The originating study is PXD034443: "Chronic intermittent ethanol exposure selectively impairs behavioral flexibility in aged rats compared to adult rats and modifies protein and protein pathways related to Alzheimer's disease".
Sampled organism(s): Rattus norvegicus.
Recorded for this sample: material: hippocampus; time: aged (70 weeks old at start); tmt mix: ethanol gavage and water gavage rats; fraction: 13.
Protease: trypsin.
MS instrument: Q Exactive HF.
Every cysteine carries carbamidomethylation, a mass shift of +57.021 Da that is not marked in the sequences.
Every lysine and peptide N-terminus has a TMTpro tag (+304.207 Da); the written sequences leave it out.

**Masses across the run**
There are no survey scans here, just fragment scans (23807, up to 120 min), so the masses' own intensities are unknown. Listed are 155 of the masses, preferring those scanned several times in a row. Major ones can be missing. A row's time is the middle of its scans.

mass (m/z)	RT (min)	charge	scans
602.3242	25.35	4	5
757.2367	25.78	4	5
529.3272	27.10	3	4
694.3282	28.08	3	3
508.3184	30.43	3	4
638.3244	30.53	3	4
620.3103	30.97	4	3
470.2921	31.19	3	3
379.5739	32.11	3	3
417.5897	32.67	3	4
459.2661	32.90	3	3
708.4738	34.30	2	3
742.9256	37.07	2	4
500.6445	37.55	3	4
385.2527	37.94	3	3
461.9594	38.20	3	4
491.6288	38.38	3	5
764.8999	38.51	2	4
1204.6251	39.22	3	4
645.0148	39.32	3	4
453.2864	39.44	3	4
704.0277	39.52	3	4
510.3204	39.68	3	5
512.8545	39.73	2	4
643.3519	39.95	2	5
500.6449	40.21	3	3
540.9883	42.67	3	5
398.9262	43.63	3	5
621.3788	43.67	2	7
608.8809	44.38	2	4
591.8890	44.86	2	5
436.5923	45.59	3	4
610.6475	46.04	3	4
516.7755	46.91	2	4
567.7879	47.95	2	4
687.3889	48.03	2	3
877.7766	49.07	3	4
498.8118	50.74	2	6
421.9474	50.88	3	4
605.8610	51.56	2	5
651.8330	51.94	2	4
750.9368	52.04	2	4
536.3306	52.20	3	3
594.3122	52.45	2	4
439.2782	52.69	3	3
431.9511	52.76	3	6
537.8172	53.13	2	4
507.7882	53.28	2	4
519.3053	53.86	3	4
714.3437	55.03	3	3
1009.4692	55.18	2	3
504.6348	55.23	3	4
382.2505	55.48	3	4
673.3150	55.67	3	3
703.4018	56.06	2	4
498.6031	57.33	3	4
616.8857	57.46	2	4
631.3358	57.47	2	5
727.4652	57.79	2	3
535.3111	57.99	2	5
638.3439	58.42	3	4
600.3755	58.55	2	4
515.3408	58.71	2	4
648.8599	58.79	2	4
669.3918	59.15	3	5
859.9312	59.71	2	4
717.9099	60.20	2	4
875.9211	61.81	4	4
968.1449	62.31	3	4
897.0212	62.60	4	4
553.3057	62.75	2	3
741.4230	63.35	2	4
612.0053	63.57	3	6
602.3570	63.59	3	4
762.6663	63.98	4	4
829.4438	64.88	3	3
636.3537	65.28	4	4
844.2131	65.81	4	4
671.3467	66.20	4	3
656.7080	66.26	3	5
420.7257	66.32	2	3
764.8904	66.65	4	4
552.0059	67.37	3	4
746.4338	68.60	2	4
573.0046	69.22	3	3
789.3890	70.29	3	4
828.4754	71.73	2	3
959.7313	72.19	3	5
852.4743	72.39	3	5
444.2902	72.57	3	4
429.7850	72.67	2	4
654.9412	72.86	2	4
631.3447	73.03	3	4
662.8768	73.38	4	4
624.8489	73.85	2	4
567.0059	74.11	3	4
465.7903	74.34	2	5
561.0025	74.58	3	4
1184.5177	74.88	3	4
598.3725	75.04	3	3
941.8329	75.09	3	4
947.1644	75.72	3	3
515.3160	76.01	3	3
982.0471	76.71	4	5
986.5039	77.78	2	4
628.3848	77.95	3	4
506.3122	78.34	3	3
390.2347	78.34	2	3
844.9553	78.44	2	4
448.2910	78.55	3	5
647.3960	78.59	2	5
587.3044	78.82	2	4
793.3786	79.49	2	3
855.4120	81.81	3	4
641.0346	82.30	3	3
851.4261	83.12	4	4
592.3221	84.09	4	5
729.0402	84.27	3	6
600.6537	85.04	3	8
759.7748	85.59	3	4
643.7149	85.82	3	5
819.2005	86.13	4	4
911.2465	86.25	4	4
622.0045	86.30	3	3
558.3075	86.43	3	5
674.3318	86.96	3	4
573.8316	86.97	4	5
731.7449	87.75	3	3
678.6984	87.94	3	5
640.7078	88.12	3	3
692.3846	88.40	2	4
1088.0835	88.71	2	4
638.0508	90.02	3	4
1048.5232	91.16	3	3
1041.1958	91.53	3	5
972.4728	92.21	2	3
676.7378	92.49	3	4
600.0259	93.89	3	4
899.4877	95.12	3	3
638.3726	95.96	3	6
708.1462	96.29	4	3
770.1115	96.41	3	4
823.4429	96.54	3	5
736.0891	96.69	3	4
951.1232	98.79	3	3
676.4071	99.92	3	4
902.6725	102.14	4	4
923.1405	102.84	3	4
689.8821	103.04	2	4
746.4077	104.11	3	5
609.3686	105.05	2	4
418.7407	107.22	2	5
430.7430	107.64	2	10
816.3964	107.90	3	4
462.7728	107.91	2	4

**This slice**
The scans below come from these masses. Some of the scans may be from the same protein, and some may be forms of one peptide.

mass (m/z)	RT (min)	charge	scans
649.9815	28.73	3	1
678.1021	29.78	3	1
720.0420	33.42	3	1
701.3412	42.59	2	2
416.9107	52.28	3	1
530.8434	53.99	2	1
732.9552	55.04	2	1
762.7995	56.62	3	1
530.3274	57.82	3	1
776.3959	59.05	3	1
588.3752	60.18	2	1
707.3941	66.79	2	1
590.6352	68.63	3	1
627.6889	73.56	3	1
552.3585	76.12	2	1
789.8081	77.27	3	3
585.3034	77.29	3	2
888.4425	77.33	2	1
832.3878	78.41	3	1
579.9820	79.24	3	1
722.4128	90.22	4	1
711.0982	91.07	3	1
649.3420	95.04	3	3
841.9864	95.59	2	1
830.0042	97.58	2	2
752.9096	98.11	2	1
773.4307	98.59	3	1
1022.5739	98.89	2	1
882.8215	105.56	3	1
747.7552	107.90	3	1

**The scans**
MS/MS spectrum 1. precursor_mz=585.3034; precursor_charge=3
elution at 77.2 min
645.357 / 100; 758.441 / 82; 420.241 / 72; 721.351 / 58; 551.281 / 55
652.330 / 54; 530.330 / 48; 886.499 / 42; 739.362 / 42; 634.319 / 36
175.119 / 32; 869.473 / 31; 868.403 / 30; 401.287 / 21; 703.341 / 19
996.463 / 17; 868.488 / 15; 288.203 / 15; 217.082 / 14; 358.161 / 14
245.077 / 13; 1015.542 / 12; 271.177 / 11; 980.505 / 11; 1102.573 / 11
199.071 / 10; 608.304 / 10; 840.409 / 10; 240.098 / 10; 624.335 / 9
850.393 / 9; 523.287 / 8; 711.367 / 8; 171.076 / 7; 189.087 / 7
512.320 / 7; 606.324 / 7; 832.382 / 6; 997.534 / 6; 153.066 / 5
Call: DMTSEQLDEILR (99%)
Identified fragments:
int(TS-H2O) 171.08
y1 175.12
int(TS) 189.09
int(SE-H2O) 199.07
int(SE) 217.08
int(DE) 245.08
y2-NH3 271.18
y2 288.20
int(LDE) 358.16
y3 401.29
b1 420.24
y4-H2O 512.32
a2 523.29
y4 530.33
b2 551.28
a3 624.34
b3-H2O 634.32
y5 645.36
b3 652.33
a4 711.37
b4-H2O 721.35
b4 739.36
y6 758.44
a5 840.41
b5-H2O 850.39
b5 868.40
y7-H2O 868.49
y7-NH3 869.47
y7 886.50
b6 996.46
y8-H2O 997.53
y8 1015.54
y9 1102.57

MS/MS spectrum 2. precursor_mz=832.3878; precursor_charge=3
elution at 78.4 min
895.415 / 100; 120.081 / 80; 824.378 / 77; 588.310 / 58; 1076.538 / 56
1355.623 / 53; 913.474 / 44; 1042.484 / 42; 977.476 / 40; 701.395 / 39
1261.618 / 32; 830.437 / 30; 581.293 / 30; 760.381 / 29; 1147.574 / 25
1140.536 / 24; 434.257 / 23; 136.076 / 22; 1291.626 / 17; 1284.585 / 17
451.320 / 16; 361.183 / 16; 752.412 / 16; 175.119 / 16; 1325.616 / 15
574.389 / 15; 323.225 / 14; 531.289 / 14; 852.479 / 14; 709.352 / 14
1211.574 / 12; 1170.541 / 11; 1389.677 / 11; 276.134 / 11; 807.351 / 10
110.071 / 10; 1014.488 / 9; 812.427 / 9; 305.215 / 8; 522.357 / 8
Call: EM(+15.99)QDAFQNAYM(+15.99)ELGGLGER (99%)
Identified fragments:
immonium F 120.08
immonium Y 136.08
y1 175.12
int(FQ) 276.13
cleaved tag 305.22
y3 361.18
b1 434.26
y5 531.29
b2 581.29
y6 588.31
y7 701.40
b3 709.35
b4-CH4SO 760.38
b4-NH3 807.35
y8-H2O 812.43
b4 824.38
y8 830.44
b5 895.42
y9-CH4SO 913.47
y9 977.48
a6 1014.49
b6 1042.48
y10-CH4SO 1076.54
y10 1140.54
y11-CH4SO 1147.57
b7 1170.54
y11 1211.57
y12-CH4SO 1261.62
b8 1284.59
b9-CH4SO 1291.63
y12 1325.62
b9 1355.62
y13-CH4SO 1389.68

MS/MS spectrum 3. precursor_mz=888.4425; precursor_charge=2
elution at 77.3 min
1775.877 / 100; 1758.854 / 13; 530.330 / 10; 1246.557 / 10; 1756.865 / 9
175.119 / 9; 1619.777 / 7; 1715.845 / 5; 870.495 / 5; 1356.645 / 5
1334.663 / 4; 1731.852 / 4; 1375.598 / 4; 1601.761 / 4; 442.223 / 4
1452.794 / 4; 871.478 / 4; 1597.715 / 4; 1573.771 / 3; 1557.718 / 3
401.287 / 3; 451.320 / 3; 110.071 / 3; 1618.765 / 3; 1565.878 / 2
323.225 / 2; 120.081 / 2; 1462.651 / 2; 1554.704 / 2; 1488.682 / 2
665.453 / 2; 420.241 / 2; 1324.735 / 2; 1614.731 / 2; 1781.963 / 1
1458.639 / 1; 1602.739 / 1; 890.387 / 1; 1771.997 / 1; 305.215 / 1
Against scan 1, the neutral mass is about 21.98 Da heavier. Recurring here: that scan's y1, y3 and y4. Moved by the same mass: that scan's b1 to 442.22, b5 to 890.39.
Call: DMTSEQLDEILR, carrying a sodium ion in place of a proton (+21.982 Da) at an undetermined site (90%)
Identified fragments:
y1 175.12
cleaved tag 305.22
y3 401.29
b1 442.22
y4 530.33
b5 890.39
b8 1246.56
y11 1334.66
b9 1375.60
b10 1488.68
a11 1573.77
b11 1601.76
precursor 1775.88

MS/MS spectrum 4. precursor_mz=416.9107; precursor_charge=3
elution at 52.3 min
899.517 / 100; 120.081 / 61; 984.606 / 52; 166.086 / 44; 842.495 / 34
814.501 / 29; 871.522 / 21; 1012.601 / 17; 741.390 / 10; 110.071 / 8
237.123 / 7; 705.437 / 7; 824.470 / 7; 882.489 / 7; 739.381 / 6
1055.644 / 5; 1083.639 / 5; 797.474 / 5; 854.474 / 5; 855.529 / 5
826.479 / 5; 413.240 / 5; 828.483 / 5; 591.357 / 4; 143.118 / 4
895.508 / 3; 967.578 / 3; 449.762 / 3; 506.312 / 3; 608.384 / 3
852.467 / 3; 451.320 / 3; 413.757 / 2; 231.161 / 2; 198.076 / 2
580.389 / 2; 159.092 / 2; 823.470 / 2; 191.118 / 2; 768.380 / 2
Call: RFPHGIAF (99%)
Identified fragments:
immonium H 110.07
immonium F 120.08
y1 166.09
b1(2+) 231.16
y2 237.12
b4-NH3(2+) 413.24
a2 580.39
b2-NH3 591.36
b2 608.38
b3 705.44
a4 814.50
b4 842.50
a5 871.52
b5-NH3 882.49
b5 899.52
a6 984.61
b6 1012.60
a7 1055.64
b7 1083.64

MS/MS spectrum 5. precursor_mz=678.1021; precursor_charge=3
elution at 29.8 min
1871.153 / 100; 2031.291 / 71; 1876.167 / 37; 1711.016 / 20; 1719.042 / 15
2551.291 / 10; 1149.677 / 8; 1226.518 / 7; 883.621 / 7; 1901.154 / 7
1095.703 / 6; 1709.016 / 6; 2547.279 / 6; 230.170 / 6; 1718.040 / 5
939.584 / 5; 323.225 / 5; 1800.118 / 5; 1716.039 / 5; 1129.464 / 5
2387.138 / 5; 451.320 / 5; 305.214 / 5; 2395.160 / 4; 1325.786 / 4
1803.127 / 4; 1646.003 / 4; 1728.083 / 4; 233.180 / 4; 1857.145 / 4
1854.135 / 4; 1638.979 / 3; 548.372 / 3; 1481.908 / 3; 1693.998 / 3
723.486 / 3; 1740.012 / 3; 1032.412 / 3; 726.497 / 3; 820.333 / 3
Call: AEKPDKK (90%)
Identified fragments:
cleaved tag 305.21
y1 451.32
y2 883.62
y4 1095.70
b5 1149.68

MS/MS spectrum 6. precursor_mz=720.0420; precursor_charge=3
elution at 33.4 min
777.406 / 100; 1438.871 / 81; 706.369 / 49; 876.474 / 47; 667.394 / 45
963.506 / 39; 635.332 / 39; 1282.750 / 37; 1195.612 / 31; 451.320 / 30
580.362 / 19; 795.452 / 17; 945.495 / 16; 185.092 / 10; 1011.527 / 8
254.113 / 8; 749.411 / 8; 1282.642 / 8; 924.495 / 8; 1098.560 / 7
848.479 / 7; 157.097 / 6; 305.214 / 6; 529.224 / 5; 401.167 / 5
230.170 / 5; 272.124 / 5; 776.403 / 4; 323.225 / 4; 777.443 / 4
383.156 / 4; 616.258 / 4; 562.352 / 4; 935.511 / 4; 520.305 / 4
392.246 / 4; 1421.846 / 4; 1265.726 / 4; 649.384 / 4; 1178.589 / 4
Call: SQDAAVSPSSEQSEK (99%)
Identified fragments:
int(SP-CO) 157.10
int(SP) 185.09
int(SPS-H2O) 254.11
int(SPS) 272.12
cleaved tag 305.21
b1 392.25
int(PSSE) 401.17
y1 451.32
b2 520.31
int(PSSEQ) 529.22
y2-H2O 562.35
y2 580.36
int(PSSEQS) 616.26
b3 635.33
y3-H2O 649.38
y3 667.39
b4 706.37
a5 749.41
b5 777.41
y4-H2O 777.44
y4 795.45
a6 848.48
b6 876.47
y5 924.50
a7 935.51
b7-H2O 945.50
b7 963.51
y6 1011.53
y7 1098.56
y8-NH3 1178.59
y8 1195.61
y9 1282.64

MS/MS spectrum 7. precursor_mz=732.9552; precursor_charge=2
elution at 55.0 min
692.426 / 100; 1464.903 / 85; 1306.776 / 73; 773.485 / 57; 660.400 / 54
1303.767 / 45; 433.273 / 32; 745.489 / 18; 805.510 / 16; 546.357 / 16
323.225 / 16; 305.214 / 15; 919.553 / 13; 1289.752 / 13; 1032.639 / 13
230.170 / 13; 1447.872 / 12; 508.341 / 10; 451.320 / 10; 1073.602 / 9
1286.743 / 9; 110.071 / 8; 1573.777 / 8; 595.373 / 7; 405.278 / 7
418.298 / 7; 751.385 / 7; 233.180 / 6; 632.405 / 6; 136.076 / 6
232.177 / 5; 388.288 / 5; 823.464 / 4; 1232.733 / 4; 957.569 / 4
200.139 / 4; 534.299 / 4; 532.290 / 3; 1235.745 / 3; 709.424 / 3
Call: QLNLPSGK (99%)
Identified fragments:
cleaved tag 305.21
a1 405.28
b1 433.27
y1 451.32
y2 508.34
b2 546.36
y3 595.37
a3 632.41
b3 660.40
y4 692.43
a4 745.49
b4 773.49
y5 805.51
y6 919.55
b6 957.57
y7 1032.64
precursor 1464.90

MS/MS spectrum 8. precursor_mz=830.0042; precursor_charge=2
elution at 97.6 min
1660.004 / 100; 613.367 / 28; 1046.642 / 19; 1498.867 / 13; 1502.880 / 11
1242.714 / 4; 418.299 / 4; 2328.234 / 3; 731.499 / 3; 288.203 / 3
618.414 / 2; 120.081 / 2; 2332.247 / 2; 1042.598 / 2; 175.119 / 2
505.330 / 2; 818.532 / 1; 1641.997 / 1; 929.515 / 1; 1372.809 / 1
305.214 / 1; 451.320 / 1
Call: LSLLSLDPVELR (99%)
Identified fragments:
y1 175.12
y2 288.20
cleaved tag 305.21
b1 418.30
b2 505.33
y5 613.37
b3 618.41
b4 731.50
b5 818.53
b7 1046.64

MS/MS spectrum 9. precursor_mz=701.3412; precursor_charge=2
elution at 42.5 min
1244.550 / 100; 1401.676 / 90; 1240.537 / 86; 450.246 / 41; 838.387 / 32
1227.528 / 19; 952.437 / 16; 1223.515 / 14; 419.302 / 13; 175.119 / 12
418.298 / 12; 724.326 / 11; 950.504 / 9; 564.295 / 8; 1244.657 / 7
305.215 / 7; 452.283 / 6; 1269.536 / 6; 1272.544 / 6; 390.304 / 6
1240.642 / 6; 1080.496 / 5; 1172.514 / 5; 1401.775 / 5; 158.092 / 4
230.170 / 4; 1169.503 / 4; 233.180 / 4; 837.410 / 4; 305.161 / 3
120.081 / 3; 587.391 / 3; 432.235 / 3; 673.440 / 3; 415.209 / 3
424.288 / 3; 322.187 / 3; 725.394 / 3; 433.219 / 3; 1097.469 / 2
Call: GSDCIDQFR (99%)
Identified fragments:
immonium F 120.08
y1-NH3 158.09
y1 175.12
y2-NH3 305.16
cleaved tag 305.22
y2 322.19
y3-H2O 432.24
y3-NH3 433.22
y3 450.25
b3 564.30
b4 724.33
b5 837.41
y6 838.39
b6 952.44
b7 1080.50
precursor 1401.68

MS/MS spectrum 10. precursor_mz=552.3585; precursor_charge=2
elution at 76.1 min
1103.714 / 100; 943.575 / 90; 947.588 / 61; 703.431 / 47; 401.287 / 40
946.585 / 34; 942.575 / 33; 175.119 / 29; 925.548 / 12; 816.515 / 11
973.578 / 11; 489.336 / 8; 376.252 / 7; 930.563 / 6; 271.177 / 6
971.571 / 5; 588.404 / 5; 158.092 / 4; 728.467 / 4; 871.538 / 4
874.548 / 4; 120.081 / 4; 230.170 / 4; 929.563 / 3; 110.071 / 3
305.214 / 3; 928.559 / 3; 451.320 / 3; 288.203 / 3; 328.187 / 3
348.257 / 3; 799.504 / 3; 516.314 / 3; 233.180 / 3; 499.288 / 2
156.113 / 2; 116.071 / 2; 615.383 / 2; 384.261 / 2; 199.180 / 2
Call: ALVDILR (99%)
Identified fragments:
y1-NH3 158.09
y1 175.12
y2-NH3 271.18
y2 288.20
cleaved tag 305.21
int(LVD) 328.19
a1 348.26
b1 376.25
y3-NH3 384.26
y3 401.29
b2 489.34
y4-NH3 499.29
y4 516.31
b3 588.40
y5 615.38
b4 703.43
y6 728.47
b5 816.52
precursor 1103.71

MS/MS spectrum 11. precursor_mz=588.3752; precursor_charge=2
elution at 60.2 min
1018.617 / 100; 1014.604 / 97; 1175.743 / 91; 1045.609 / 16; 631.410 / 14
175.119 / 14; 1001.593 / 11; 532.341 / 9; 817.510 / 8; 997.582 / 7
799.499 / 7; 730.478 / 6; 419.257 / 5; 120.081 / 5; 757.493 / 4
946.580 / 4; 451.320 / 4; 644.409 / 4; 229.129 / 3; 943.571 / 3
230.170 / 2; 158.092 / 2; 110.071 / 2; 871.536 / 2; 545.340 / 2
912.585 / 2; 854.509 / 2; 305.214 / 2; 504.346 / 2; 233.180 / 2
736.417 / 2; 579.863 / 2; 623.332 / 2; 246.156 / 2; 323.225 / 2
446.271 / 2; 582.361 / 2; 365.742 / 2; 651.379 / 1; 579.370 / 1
Call: NIVVSLAR (99%)
Identified fragments:
y1-NH3 158.09
y1 175.12
y2-NH3 229.13
y2 246.16
cleaved tag 305.21
b1 419.26
y4 446.27
a2 504.35
b2 532.34
y5 545.34
precursor-H2O(2+) 579.37
precursor-NH3(2+) 579.86
b3 631.41
y6 644.41
b4 730.48
y7 757.49
b5-H2O 799.50
b5 817.51
b6-H2O 912.59
precursor 1175.74

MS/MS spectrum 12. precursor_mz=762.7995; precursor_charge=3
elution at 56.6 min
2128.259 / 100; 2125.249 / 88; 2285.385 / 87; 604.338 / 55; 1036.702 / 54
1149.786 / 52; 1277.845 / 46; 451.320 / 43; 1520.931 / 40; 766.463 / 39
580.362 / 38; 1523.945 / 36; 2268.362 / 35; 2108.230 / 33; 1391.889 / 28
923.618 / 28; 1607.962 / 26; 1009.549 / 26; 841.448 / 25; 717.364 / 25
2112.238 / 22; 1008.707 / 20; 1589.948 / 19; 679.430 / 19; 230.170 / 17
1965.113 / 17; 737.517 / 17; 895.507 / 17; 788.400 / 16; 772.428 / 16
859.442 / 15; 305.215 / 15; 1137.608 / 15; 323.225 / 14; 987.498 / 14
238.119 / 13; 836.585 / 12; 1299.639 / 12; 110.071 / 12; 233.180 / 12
Call: KVSLLQNESVEK (99%)
Identified fragments:
cleaved tag 305.22
y1 451.32
y2 580.36
y3 679.43
b1 737.52
y4 766.46
b2 836.59
y5 895.51
b3 923.62
a4 1008.71
y6 1009.55
b4 1036.70
y7 1137.61
b5 1149.79
b6 1277.85
b7 1391.89
b8 1520.93
b9-H2O 1589.95
b9 1607.96

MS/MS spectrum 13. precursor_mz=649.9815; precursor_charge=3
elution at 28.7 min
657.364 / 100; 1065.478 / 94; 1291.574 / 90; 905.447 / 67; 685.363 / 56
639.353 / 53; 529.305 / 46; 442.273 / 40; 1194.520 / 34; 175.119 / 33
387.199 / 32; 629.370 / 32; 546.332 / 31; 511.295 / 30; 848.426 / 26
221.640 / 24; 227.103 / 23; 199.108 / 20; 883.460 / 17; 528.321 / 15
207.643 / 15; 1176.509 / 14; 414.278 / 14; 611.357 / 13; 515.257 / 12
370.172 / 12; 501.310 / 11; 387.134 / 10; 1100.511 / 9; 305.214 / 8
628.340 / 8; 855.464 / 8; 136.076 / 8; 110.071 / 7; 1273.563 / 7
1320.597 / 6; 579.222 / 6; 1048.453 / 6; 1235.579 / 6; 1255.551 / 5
Call: HSQPECGYGLQPDR (99%)
Identified fragments:
immonium H 110.07
immonium Y 136.08
y1 175.12
int(PE-CO) 199.11
b1(2+) 221.64
int(PE) 227.10
cleaved tag 305.21
y3-NH3 370.17
int(PEC) 387.13
y3 387.20
a1 414.28
b1 442.27
a2 501.31
b2-H2O 511.30
y4 515.26
b2 529.31
y5 628.34
a3 629.37
b3-H2O 639.35
b3 657.36
y6 685.36
y7 848.43
a5 855.46
b5 883.46
y8 905.45
y9-NH3 1048.45
y9 1065.48
b7 1100.51
y10-H2O 1176.51
y10 1194.52
y11-H2O 1273.56
y11 1291.57
b9 1320.60

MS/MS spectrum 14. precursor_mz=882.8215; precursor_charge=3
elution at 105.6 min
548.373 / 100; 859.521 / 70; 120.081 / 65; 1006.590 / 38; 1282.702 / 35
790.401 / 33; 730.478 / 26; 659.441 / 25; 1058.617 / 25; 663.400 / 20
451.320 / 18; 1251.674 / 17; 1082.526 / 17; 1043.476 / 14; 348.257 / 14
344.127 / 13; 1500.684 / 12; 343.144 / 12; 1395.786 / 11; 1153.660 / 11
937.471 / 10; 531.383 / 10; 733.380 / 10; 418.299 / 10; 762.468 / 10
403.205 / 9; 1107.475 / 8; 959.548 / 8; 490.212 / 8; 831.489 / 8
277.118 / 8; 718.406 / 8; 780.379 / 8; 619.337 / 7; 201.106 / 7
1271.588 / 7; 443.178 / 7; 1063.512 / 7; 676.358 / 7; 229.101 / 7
Call: LLQAEFFEIPMNFVDPK (99%)
Identified fragments:
immonium F 120.08
int(PM-CO) 201.11
int(PM) 229.10
int(EF) 277.12
int(PMN) 343.14
b1 418.30
y1 451.32
int(PMNF) 490.21
b2 531.38
y2 548.37
b3 659.44
y3 663.40
b4 730.48
y4 762.47
b5 859.52
b6 1006.59
b7 1153.66
y8 1251.67
b8 1282.70
b9 1395.79

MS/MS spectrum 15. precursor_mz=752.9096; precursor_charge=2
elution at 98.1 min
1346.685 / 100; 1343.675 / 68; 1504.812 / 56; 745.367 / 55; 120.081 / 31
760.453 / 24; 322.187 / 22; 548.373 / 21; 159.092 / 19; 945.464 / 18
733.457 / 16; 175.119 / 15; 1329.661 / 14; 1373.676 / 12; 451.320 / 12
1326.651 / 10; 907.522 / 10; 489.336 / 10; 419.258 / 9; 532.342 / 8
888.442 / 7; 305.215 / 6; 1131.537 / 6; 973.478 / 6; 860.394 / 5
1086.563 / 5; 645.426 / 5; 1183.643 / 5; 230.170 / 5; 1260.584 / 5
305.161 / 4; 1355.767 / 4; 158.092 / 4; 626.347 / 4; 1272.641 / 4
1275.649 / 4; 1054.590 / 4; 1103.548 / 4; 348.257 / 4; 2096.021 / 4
Call: NIIDFFEFR (99%)
Identified fragments:
immonium F 120.08
y1-NH3 158.09
y1 175.12
y2-NH3 305.16
cleaved tag 305.22
y2 322.19
b1 419.26
b2 532.34
b3 645.43
y5 745.37
b4 760.45
y6 860.39
b5 907.52
y7 973.48
b6 1054.59
y8 1086.56
precursor 1504.81

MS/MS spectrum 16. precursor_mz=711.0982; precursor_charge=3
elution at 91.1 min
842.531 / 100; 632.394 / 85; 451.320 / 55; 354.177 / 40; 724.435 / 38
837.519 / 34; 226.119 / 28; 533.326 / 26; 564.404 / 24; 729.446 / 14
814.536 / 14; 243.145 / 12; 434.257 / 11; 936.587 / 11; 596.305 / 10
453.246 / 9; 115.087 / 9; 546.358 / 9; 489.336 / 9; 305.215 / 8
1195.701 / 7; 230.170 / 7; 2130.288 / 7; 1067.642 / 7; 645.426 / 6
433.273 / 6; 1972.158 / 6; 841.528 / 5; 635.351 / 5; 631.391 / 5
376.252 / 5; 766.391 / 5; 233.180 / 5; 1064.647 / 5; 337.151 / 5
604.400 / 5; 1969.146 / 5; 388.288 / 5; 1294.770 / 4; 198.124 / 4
Call: EVVPLPQQVLCLK (99%)
Identified fragments:
int(PQ-CO) 198.12
int(PQ) 226.12
cleaved tag 305.22
int(PQQ) 354.18
b1 434.26
y1 451.32
int(PQQV) 453.25
b2 533.33
y2 564.40
a3 604.40
b3 632.39
y3 724.44
b4 729.45
a5 814.54
y4 837.52
b5 842.53
y5 936.59
y6 1064.65
b7 1067.64
b8 1195.70
b9 1294.77

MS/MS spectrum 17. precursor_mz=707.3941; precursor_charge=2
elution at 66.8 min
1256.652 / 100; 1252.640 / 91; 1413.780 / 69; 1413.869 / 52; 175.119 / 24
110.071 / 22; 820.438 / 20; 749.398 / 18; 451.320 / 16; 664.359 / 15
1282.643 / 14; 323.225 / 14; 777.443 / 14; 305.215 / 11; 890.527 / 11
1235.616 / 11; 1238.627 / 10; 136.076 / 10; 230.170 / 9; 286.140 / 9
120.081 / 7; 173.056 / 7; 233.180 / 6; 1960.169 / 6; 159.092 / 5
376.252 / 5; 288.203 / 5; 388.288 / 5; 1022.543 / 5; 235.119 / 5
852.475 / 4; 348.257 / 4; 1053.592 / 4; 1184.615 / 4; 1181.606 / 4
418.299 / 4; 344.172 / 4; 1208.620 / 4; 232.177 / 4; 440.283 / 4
Call: SGTNILYWR (90%)
Identified fragments:
immonium Y 136.08
immonium W 159.09
y1 175.12
cleaved tag 305.22
y2-NH3 344.17
b4 664.36
b5 777.44
b6 890.53
y8 1022.54
b7 1053.59
precursor 1413.78

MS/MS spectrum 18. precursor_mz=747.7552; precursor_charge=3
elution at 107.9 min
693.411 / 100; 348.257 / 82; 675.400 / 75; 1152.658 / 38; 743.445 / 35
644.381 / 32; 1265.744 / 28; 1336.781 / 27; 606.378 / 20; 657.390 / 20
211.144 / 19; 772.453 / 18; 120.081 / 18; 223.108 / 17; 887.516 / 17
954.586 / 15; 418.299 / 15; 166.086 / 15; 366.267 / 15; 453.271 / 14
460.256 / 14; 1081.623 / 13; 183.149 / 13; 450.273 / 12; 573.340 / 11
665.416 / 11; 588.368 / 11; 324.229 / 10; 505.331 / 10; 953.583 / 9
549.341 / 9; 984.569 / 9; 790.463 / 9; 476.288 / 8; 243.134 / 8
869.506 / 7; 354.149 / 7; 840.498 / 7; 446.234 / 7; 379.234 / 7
Call: LSTSPPPPAIAVPLLEMGF (99%)
Identified fragments:
immonium F 120.08
y1 166.09
int(PL-CO) 183.15
int(PL) 211.14
y2 223.11
int(LE) 243.13
int(PLL) 324.23
y3 354.15
int(PPAI) 379.23
b1 418.30
int(PPAIA) 450.27
int(PLLE) 453.27
int(PPPPA) 460.26
int(PPPAI) 476.29
b2 505.33
int(PPAIAV) 549.34
int(PPPPAI) 573.34
b3-H2O 588.37
b3 606.38
a4 665.42
b4-H2O 675.40
b4 693.41
b5-H2O 772.45
b5 790.46
b6-H2O 869.51
b6 887.52
b7 984.57
b8 1081.62
b9 1152.66
b10 1265.74
b11 1336.78

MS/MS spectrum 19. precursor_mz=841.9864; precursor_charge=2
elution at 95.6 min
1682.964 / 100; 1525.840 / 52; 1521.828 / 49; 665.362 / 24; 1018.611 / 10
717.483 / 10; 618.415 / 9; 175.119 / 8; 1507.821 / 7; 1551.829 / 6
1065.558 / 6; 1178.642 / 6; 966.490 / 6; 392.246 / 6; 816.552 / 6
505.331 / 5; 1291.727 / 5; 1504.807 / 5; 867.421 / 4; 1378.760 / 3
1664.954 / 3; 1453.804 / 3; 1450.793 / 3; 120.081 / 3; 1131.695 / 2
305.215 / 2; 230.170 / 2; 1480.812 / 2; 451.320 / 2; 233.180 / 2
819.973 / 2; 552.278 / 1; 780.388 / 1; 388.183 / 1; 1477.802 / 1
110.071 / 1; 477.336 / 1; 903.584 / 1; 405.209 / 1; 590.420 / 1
Call: SLLVVSDLFTER (99%)
Identified fragments:
immonium F 120.08
y1 175.12
cleaved tag 305.22
y3-NH3 388.18
b1 392.25
y3 405.21
a2 477.34
b2 505.33
y4 552.28
a3 590.42
b3 618.42
y5 665.36
b4 717.48
y6 780.39
b5 816.55
y7 867.42
b6 903.58
y8 966.49
b7 1018.61
y9 1065.56
b8 1131.70
y10 1178.64
y11 1291.73
precursor 1682.96

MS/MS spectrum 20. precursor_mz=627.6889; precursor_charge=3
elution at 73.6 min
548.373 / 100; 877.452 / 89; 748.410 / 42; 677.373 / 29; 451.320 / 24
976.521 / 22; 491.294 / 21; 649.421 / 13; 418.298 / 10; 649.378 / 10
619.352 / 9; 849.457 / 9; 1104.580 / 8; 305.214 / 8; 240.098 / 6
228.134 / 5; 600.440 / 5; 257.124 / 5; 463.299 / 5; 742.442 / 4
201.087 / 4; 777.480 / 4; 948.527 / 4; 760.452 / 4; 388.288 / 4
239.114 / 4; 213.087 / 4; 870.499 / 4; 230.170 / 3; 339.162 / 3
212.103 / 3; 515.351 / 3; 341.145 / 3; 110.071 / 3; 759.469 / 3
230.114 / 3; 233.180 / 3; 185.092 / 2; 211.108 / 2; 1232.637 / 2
Call: WWAEVQQTPK (99%)
Identified fragments:
int(AE) 201.09
int(QT-H2O) 212.10
int(VQ) 228.13
int(QT) 230.11
int(QQ) 257.12
cleaved tag 305.21
y1 451.32
a1 463.30
b1 491.29
y2 548.37
a2 649.38
y3 649.42
b2 677.37
b3 748.41
y4-H2O 759.47
y4-NH3 760.45
y4 777.48
a4 849.46
b4 877.45
a5 948.53
b5 976.52
b6 1104.58
b7 1232.64

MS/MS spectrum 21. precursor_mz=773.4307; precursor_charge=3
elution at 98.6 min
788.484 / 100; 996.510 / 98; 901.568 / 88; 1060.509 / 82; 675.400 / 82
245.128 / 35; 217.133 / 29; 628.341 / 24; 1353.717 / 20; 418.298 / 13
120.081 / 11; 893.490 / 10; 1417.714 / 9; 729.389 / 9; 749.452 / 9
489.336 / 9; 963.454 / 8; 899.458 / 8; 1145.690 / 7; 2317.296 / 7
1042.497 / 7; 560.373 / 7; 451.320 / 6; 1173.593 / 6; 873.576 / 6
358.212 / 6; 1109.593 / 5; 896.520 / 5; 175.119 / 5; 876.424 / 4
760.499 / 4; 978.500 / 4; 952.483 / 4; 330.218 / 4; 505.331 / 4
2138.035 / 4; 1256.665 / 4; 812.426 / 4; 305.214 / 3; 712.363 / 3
Call: LAADLLPFIPSM(+15.99)TPGEVAR (99%)
Identified fragments:
immonium F 120.08
y1 175.12
int(PF-CO) 217.13
int(PF) 245.13
cleaved tag 305.21
int(LPF) 358.21
b1 418.30
b2 489.34
b3 560.37
y6 628.34
b4 675.40
y7-NH3 712.36
y7 729.39
b5 788.48
y8-CH4SO 812.43
a6 873.58
y8 876.42
y9-CH4SO 899.46
b6 901.57
y9 963.45
y10-CH4SO 996.51
y10-H2O 1042.50
y10 1060.51
y11-CH4SO 1109.59
b8 1145.69
y11 1173.59
y12-CH4SO 1256.67
y13-CH4SO 1353.72
y13 1417.71

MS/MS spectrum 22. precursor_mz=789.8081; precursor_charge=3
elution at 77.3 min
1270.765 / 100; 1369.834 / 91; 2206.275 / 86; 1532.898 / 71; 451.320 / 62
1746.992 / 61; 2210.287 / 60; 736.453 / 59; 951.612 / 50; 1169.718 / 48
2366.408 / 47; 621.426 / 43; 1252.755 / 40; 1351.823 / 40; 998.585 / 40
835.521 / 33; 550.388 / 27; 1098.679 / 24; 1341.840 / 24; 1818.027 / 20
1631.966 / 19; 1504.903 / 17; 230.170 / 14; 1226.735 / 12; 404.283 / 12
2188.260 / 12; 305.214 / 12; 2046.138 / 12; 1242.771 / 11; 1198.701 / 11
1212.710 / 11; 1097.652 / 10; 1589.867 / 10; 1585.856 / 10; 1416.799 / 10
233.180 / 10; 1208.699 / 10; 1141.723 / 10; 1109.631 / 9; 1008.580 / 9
Call: VKDFATVYVDAVK (99%)
Identified fragments:
cleaved tag 305.21
b1 404.28
y1 451.32
y2 550.39
y3 621.43
y4 736.45
y5 835.52
b3 951.61
y6 998.59
y7 1097.65
b4 1098.68
a5 1141.72
b5 1169.72
y8 1198.70
a6 1242.77
b6-H2O 1252.76
b6 1270.77
a7 1341.84
b7-H2O 1351.82
b7 1369.83
y10 1416.80
a8 1504.90
b8 1532.90
b9 1631.97
b10 1746.99
b11 1818.03

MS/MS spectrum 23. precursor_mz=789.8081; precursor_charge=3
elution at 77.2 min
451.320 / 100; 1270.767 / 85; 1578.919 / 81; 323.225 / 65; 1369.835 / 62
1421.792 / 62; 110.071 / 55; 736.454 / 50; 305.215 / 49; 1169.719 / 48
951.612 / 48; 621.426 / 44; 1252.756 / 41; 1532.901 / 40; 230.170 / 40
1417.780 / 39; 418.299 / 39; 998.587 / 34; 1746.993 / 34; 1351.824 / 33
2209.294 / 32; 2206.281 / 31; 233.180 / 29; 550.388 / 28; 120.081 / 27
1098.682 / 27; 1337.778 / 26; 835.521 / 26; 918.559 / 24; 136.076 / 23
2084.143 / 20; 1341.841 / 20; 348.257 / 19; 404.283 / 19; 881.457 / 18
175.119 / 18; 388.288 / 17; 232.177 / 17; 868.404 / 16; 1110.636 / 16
Same precursor as scan 22 and at about the same time. Shared peaks include that scan's b8, b10, y1, y2, y3, y4, y5 and y6.
Call: VKDFATVYVDAVK (99%)
Identified fragments:
immonium F 120.08
immonium Y 136.08
cleaved tag 305.22
b1 404.28
y1 451.32
y2 550.39
y3 621.43
y4 736.45
y5 835.52
b3 951.61
y6 998.59
b4 1098.68
b5 1169.72
b6-H2O 1252.76
b6 1270.77
a7 1341.84
b7-H2O 1351.82
b7 1369.84
b8 1532.90
b10 1746.99

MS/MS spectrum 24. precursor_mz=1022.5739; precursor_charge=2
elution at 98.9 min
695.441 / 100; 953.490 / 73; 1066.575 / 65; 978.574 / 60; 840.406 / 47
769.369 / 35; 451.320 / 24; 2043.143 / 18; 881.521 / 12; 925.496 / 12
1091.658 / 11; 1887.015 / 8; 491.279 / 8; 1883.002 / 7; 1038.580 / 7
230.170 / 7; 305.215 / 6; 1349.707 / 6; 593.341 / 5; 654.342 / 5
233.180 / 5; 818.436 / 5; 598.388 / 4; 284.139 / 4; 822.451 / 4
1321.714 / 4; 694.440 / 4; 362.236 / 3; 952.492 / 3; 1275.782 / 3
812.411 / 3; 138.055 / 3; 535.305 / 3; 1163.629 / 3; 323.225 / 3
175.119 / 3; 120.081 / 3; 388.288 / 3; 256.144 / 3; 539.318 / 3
Call: GEYDALLPWPFK (99%)
Identified fragments:
immonium F 120.08
int(PW-CO) 256.14
int(PW) 284.14
cleaved tag 305.22
b1 362.24
y1 451.32
b2 491.28
y2 598.39
b3 654.34
y3 695.44
b4 769.37
a5 812.41
b5 840.41
y4 881.52
a6 925.50
b6 953.49
y5 978.57
a7 1038.58
b7 1066.58
y6 1091.66
b8 1163.63
y8 1275.78
a9 1321.71
b9 1349.71

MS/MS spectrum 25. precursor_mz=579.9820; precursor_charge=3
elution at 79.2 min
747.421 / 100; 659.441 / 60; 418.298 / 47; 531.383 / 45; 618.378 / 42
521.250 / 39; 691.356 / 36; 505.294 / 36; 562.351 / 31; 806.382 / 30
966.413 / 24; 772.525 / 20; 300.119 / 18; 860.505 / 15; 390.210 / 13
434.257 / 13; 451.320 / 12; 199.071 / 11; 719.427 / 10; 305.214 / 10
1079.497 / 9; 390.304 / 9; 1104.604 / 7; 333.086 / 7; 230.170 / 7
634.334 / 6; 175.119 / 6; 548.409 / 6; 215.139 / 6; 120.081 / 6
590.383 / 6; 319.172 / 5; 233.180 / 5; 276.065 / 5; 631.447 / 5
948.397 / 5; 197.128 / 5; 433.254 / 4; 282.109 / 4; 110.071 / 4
Call: IIQLCDGIMASGR (99%)
Identified fragments:
y1 175.12
int(CD) 276.07
cleaved tag 305.21
y3 319.17
int(CDG) 333.09
y4 390.21
a1 390.30
b1 418.30
y5 521.25
b2 531.38
a3 631.45
y6 634.33
b3 659.44
y7 691.36
b4 772.53
y8 806.38
y9-H2O 948.40
y9 966.41
y10 1079.50
b7 1104.60

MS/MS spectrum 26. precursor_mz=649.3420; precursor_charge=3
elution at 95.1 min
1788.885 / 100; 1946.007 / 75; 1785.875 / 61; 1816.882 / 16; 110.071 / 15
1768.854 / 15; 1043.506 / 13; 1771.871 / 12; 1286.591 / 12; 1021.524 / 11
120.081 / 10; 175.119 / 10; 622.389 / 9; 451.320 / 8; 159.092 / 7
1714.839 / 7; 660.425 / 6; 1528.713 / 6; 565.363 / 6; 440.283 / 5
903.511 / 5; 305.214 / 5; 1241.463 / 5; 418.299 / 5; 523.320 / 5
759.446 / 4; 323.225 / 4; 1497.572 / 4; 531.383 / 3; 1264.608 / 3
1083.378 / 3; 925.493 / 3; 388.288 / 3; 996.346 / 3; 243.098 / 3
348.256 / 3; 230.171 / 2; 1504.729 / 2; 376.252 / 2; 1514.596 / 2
Call: LLEAGDFICQALNR plus a sodium ion in place of a proton (+21.982 Da), site not determined (40%)
Identified fragments:
immonium F 120.08
y1 175.12
cleaved tag 305.21
b1 418.30
b2 531.38
b3 660.43
b6 925.49
y8 1021.52
y11 1286.59
y13 1528.71
precursor 1946.01

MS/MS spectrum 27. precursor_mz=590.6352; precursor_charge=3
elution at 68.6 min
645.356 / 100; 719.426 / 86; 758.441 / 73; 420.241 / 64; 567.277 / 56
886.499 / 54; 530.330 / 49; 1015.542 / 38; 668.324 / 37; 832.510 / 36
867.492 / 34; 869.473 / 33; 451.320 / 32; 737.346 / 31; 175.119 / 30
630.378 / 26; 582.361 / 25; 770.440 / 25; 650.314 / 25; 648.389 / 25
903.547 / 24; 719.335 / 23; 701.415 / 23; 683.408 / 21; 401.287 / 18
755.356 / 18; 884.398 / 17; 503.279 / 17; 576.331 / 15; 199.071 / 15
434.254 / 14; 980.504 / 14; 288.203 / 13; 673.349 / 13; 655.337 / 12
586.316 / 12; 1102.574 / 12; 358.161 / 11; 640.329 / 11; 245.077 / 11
Relative to scan 1, the neutral mass is about 16.00 Da heavier. Shared peaks include scan 1's y2, y3, y4, y5, y6, y7, y8 and y9. Moved by the same mass: scan 1's b2 to 567.28, b3 to 668.32, b4 to 755.36, b5 to 884.40.
Call: DM(+15.99)TSEQLDEILR (99%)
Identified fragments:
y1 175.12
int(DE) 245.08
y2 288.20
int(LDE) 358.16
y3 401.29
b1 420.24
b2-CH4SO 503.28
y4 530.33
b2 567.28
a3 640.33
y5 645.36
b3-H2O 650.31
b3 668.32
b4-H2O 737.35
b4 755.36
y6 758.44
y7-NH3 869.47
b5 884.40
y7 886.50
y8 1015.54
y9 1102.57

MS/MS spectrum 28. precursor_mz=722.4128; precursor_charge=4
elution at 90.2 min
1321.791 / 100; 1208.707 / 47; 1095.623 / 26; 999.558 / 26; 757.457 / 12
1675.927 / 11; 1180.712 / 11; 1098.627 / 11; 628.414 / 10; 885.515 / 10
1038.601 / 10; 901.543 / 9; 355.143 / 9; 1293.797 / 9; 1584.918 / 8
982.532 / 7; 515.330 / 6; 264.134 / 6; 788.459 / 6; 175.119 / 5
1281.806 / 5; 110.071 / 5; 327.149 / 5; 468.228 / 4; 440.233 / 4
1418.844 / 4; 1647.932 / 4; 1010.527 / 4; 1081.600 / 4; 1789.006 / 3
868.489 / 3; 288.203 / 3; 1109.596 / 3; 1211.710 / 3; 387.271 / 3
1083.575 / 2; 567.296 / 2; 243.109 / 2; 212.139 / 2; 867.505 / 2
Call: QQLNIHGLLPPCIVNQEIQVLR (99%)
Identified fragments:
immonium H 110.07
y1 175.12
int(NQ) 243.11
y2 288.20
int(PPC) 355.14
y3 387.27
int(LPPC) 468.23
y4 515.33
int(PPCIV) 567.30
y5 628.41
y6 757.46
b4 788.46
y7-H2O 867.51
y7-NH3 868.49
y7 885.52
b5 901.54
y8-NH3 982.53
y8 999.56
b6 1038.60
y9-NH3 1081.60
b7 1095.62
y9 1098.63
a8 1180.71
b8 1208.71
y10 1211.71
a9 1293.80
b9 1321.79
b10 1418.84
a12 1647.93
b12 1675.93
b13 1789.01

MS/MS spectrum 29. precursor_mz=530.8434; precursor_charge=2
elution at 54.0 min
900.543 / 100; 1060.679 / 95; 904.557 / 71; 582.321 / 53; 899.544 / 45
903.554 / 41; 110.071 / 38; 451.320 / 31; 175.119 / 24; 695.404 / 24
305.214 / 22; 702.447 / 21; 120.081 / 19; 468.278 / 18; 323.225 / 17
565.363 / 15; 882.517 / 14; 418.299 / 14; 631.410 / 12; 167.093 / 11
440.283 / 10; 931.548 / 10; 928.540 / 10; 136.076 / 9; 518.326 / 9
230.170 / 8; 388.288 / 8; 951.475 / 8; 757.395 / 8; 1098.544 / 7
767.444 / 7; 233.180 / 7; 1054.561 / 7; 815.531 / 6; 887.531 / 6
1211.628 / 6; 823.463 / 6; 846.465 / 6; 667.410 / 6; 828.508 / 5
Call: VNLALAR (90%)
Identified fragments:
y1 175.12
cleaved tag 305.21
b2 518.33
b3 631.41
b4 702.45
b5 815.53
precursor 1060.68

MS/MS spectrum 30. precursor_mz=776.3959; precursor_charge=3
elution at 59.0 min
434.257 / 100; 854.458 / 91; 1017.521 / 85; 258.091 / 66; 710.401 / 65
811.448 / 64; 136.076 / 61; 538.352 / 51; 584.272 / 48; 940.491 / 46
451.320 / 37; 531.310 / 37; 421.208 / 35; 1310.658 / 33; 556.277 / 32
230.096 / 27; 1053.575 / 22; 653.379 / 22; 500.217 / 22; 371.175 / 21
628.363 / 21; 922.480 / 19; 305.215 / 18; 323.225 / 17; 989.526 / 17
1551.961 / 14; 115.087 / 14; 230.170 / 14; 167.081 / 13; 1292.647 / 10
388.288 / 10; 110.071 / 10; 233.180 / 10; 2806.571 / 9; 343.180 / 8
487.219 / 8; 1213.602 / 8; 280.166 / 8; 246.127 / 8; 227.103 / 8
Call: EPPPEYPCIETGDSK (99%)
Identified fragments:
immonium Y 136.08
int(PE) 227.10
int(PC-CO) 230.10
int(PC) 258.09
cleaved tag 305.22
int(PCI) 371.18
int(PPPE) 421.21
b1 434.26
y1 451.32
int(PPEY) 487.22
int(PCIE) 500.22
b2 531.31
y2 538.35
int(PPPEY) 584.27
b3 628.36
y3 653.38
y4 710.40
y5 811.45
b5 854.46
y6-H2O 922.48
y6 940.49
a6 989.53
b6 1017.52
y7 1053.58
y8 1213.60
y9-H2O 1292.65
y9 1310.66

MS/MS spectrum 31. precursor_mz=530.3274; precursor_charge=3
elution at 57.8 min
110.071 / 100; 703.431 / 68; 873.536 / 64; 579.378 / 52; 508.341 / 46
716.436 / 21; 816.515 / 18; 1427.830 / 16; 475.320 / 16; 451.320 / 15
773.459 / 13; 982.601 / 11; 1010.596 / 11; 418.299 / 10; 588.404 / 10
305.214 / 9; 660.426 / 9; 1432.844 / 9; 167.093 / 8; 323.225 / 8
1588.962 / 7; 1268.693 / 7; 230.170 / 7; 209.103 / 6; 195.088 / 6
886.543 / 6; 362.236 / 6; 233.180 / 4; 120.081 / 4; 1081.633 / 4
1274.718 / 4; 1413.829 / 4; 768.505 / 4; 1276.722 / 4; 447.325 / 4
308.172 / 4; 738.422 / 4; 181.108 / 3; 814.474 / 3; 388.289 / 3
Call: GLLDLGHAGK (99%)
Identified fragments:
immonium H 110.07
int(GH-CO) 167.09
int(HA-CO) 181.11
int(GH) 195.09
int(HA) 209.10
cleaved tag 305.21
int(LGH) 308.17
b1 362.24
a2 447.33
y1 451.32
b2 475.32
y2 508.34
y3 579.38
b3 588.40
b4 703.43
y4 716.44
y5 773.46
b5 816.52
b6 873.54
y6 886.54
a7 982.60
b7 1010.60
b8 1081.63
precursor 1588.96

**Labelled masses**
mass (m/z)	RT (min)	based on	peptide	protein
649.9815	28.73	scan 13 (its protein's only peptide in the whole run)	HSQPECGYGLQPDR	Gpcpd1 (rests on one peptide)
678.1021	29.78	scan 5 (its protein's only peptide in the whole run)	AEKPDKK	Rpl6 (rests on one peptide)
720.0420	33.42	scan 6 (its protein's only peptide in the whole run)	SQDAAVSPSSEQSEK	Zc3hc1 (rests on one peptide)
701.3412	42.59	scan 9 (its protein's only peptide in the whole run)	GSDCIDQFR	Chchd4 (rests on one peptide)
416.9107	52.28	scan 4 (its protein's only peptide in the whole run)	RFPHGIAF	Naga (rests on one peptide)
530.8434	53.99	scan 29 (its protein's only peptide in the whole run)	VNLALAR	Shroom1 (rests on one peptide)
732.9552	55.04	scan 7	QLNLPSGK	Atp1a2
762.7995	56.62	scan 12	KVSLLQNESVEK	Traf3
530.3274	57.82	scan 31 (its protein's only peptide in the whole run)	GLLDLGHAGK	Mcm3ap (rests on one peptide)
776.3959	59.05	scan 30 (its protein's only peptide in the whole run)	EPPPEYPCIETGDSK	Ntaq1 (rests on one peptide)
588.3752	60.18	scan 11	NIVVSLAR	Htt
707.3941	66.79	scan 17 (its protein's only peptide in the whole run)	SGTNILYWR	Elapor2 (rests on one peptide)
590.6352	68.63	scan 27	DM(+15.99)TSEQLDEILR	Atp1a2
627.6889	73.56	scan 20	WWAEVQQTPK	Htt
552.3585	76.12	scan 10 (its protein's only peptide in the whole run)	ALVDILR	Shisa7 (rests on one peptide)
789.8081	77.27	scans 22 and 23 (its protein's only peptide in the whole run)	VKDFATVYVDAVK	Apoa1 (rests on one peptide)
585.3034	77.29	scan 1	DMTSEQLDEILR	Atp1a2
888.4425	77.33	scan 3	DMTSEQLDEILR and a sodium ion in place of a proton (+21.982 Da), position not fixed by the fragments	Atp1a2
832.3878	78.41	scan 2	EM(+15.99)QDAFQNAYM(+15.99)ELGGLGER	Atp1a2
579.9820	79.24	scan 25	IIQLCDGIMASGR	Htt
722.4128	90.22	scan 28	QQLNIHGLLPPCIVNQEIQVLR	a variant or close relative of Me1
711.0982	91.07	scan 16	EVVPLPQQVLCLK	Herc1
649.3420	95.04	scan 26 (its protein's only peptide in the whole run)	LLEAGDFICQALNR, carrying a sodium ion in place of a proton (+21.982 Da) at an undetermined site (only a guess)	Hmgcl, if the peptide is right (rests on one peptide)
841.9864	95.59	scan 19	SLLVVSDLFTER	a variant or close relative of Htt
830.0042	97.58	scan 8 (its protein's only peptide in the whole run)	LSLLSLDPVELR	Cnnm1 (rests on one peptide)
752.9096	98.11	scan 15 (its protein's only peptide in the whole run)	NIIDFFEFR	Zdhhc17 (rests on one peptide)
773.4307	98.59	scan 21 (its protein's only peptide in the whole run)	LAADLLPFIPSM(+15.99)TPGEVAR	Tbrg4 (rests on one peptide)
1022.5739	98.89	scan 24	GEYDALLPWPFK	Traf3
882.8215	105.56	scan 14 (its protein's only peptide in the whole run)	LLQAEFFEIPMNFVDPK	Ptpn5 (rests on one peptide)
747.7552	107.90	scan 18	LSTSPPPPAIAVPLLEMGF	Herc1

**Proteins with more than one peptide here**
- Scans 1, 2, 3, 7 and 27: 3 peptides of Sodium/potassium-transporting ATPase subunit alpha-2 (Atp1a2, P06686). These scans cover residues 530-548, 554-561 and 669-680 of its 1020 residues.
- Scans 11, 19, 20 and 25: 4 peptides of Huntingtin (Htt, P51111) or of its close relatives.
- Scans 12 and 24: 2 peptides of TNF receptor-associated factor (Traf3, A0A0G2K7X2). These scans cover residues 315-326 and 522-533 of its 610 residues.
- Scans 16 and 18: 2 peptides of HECT and RLD domain containing E3 ubiquitin protein ligase family member 1 (Herc1, A0A0G2JTT6). These scans cover residues 46-58 and 2742-2760 of its 4869 residues.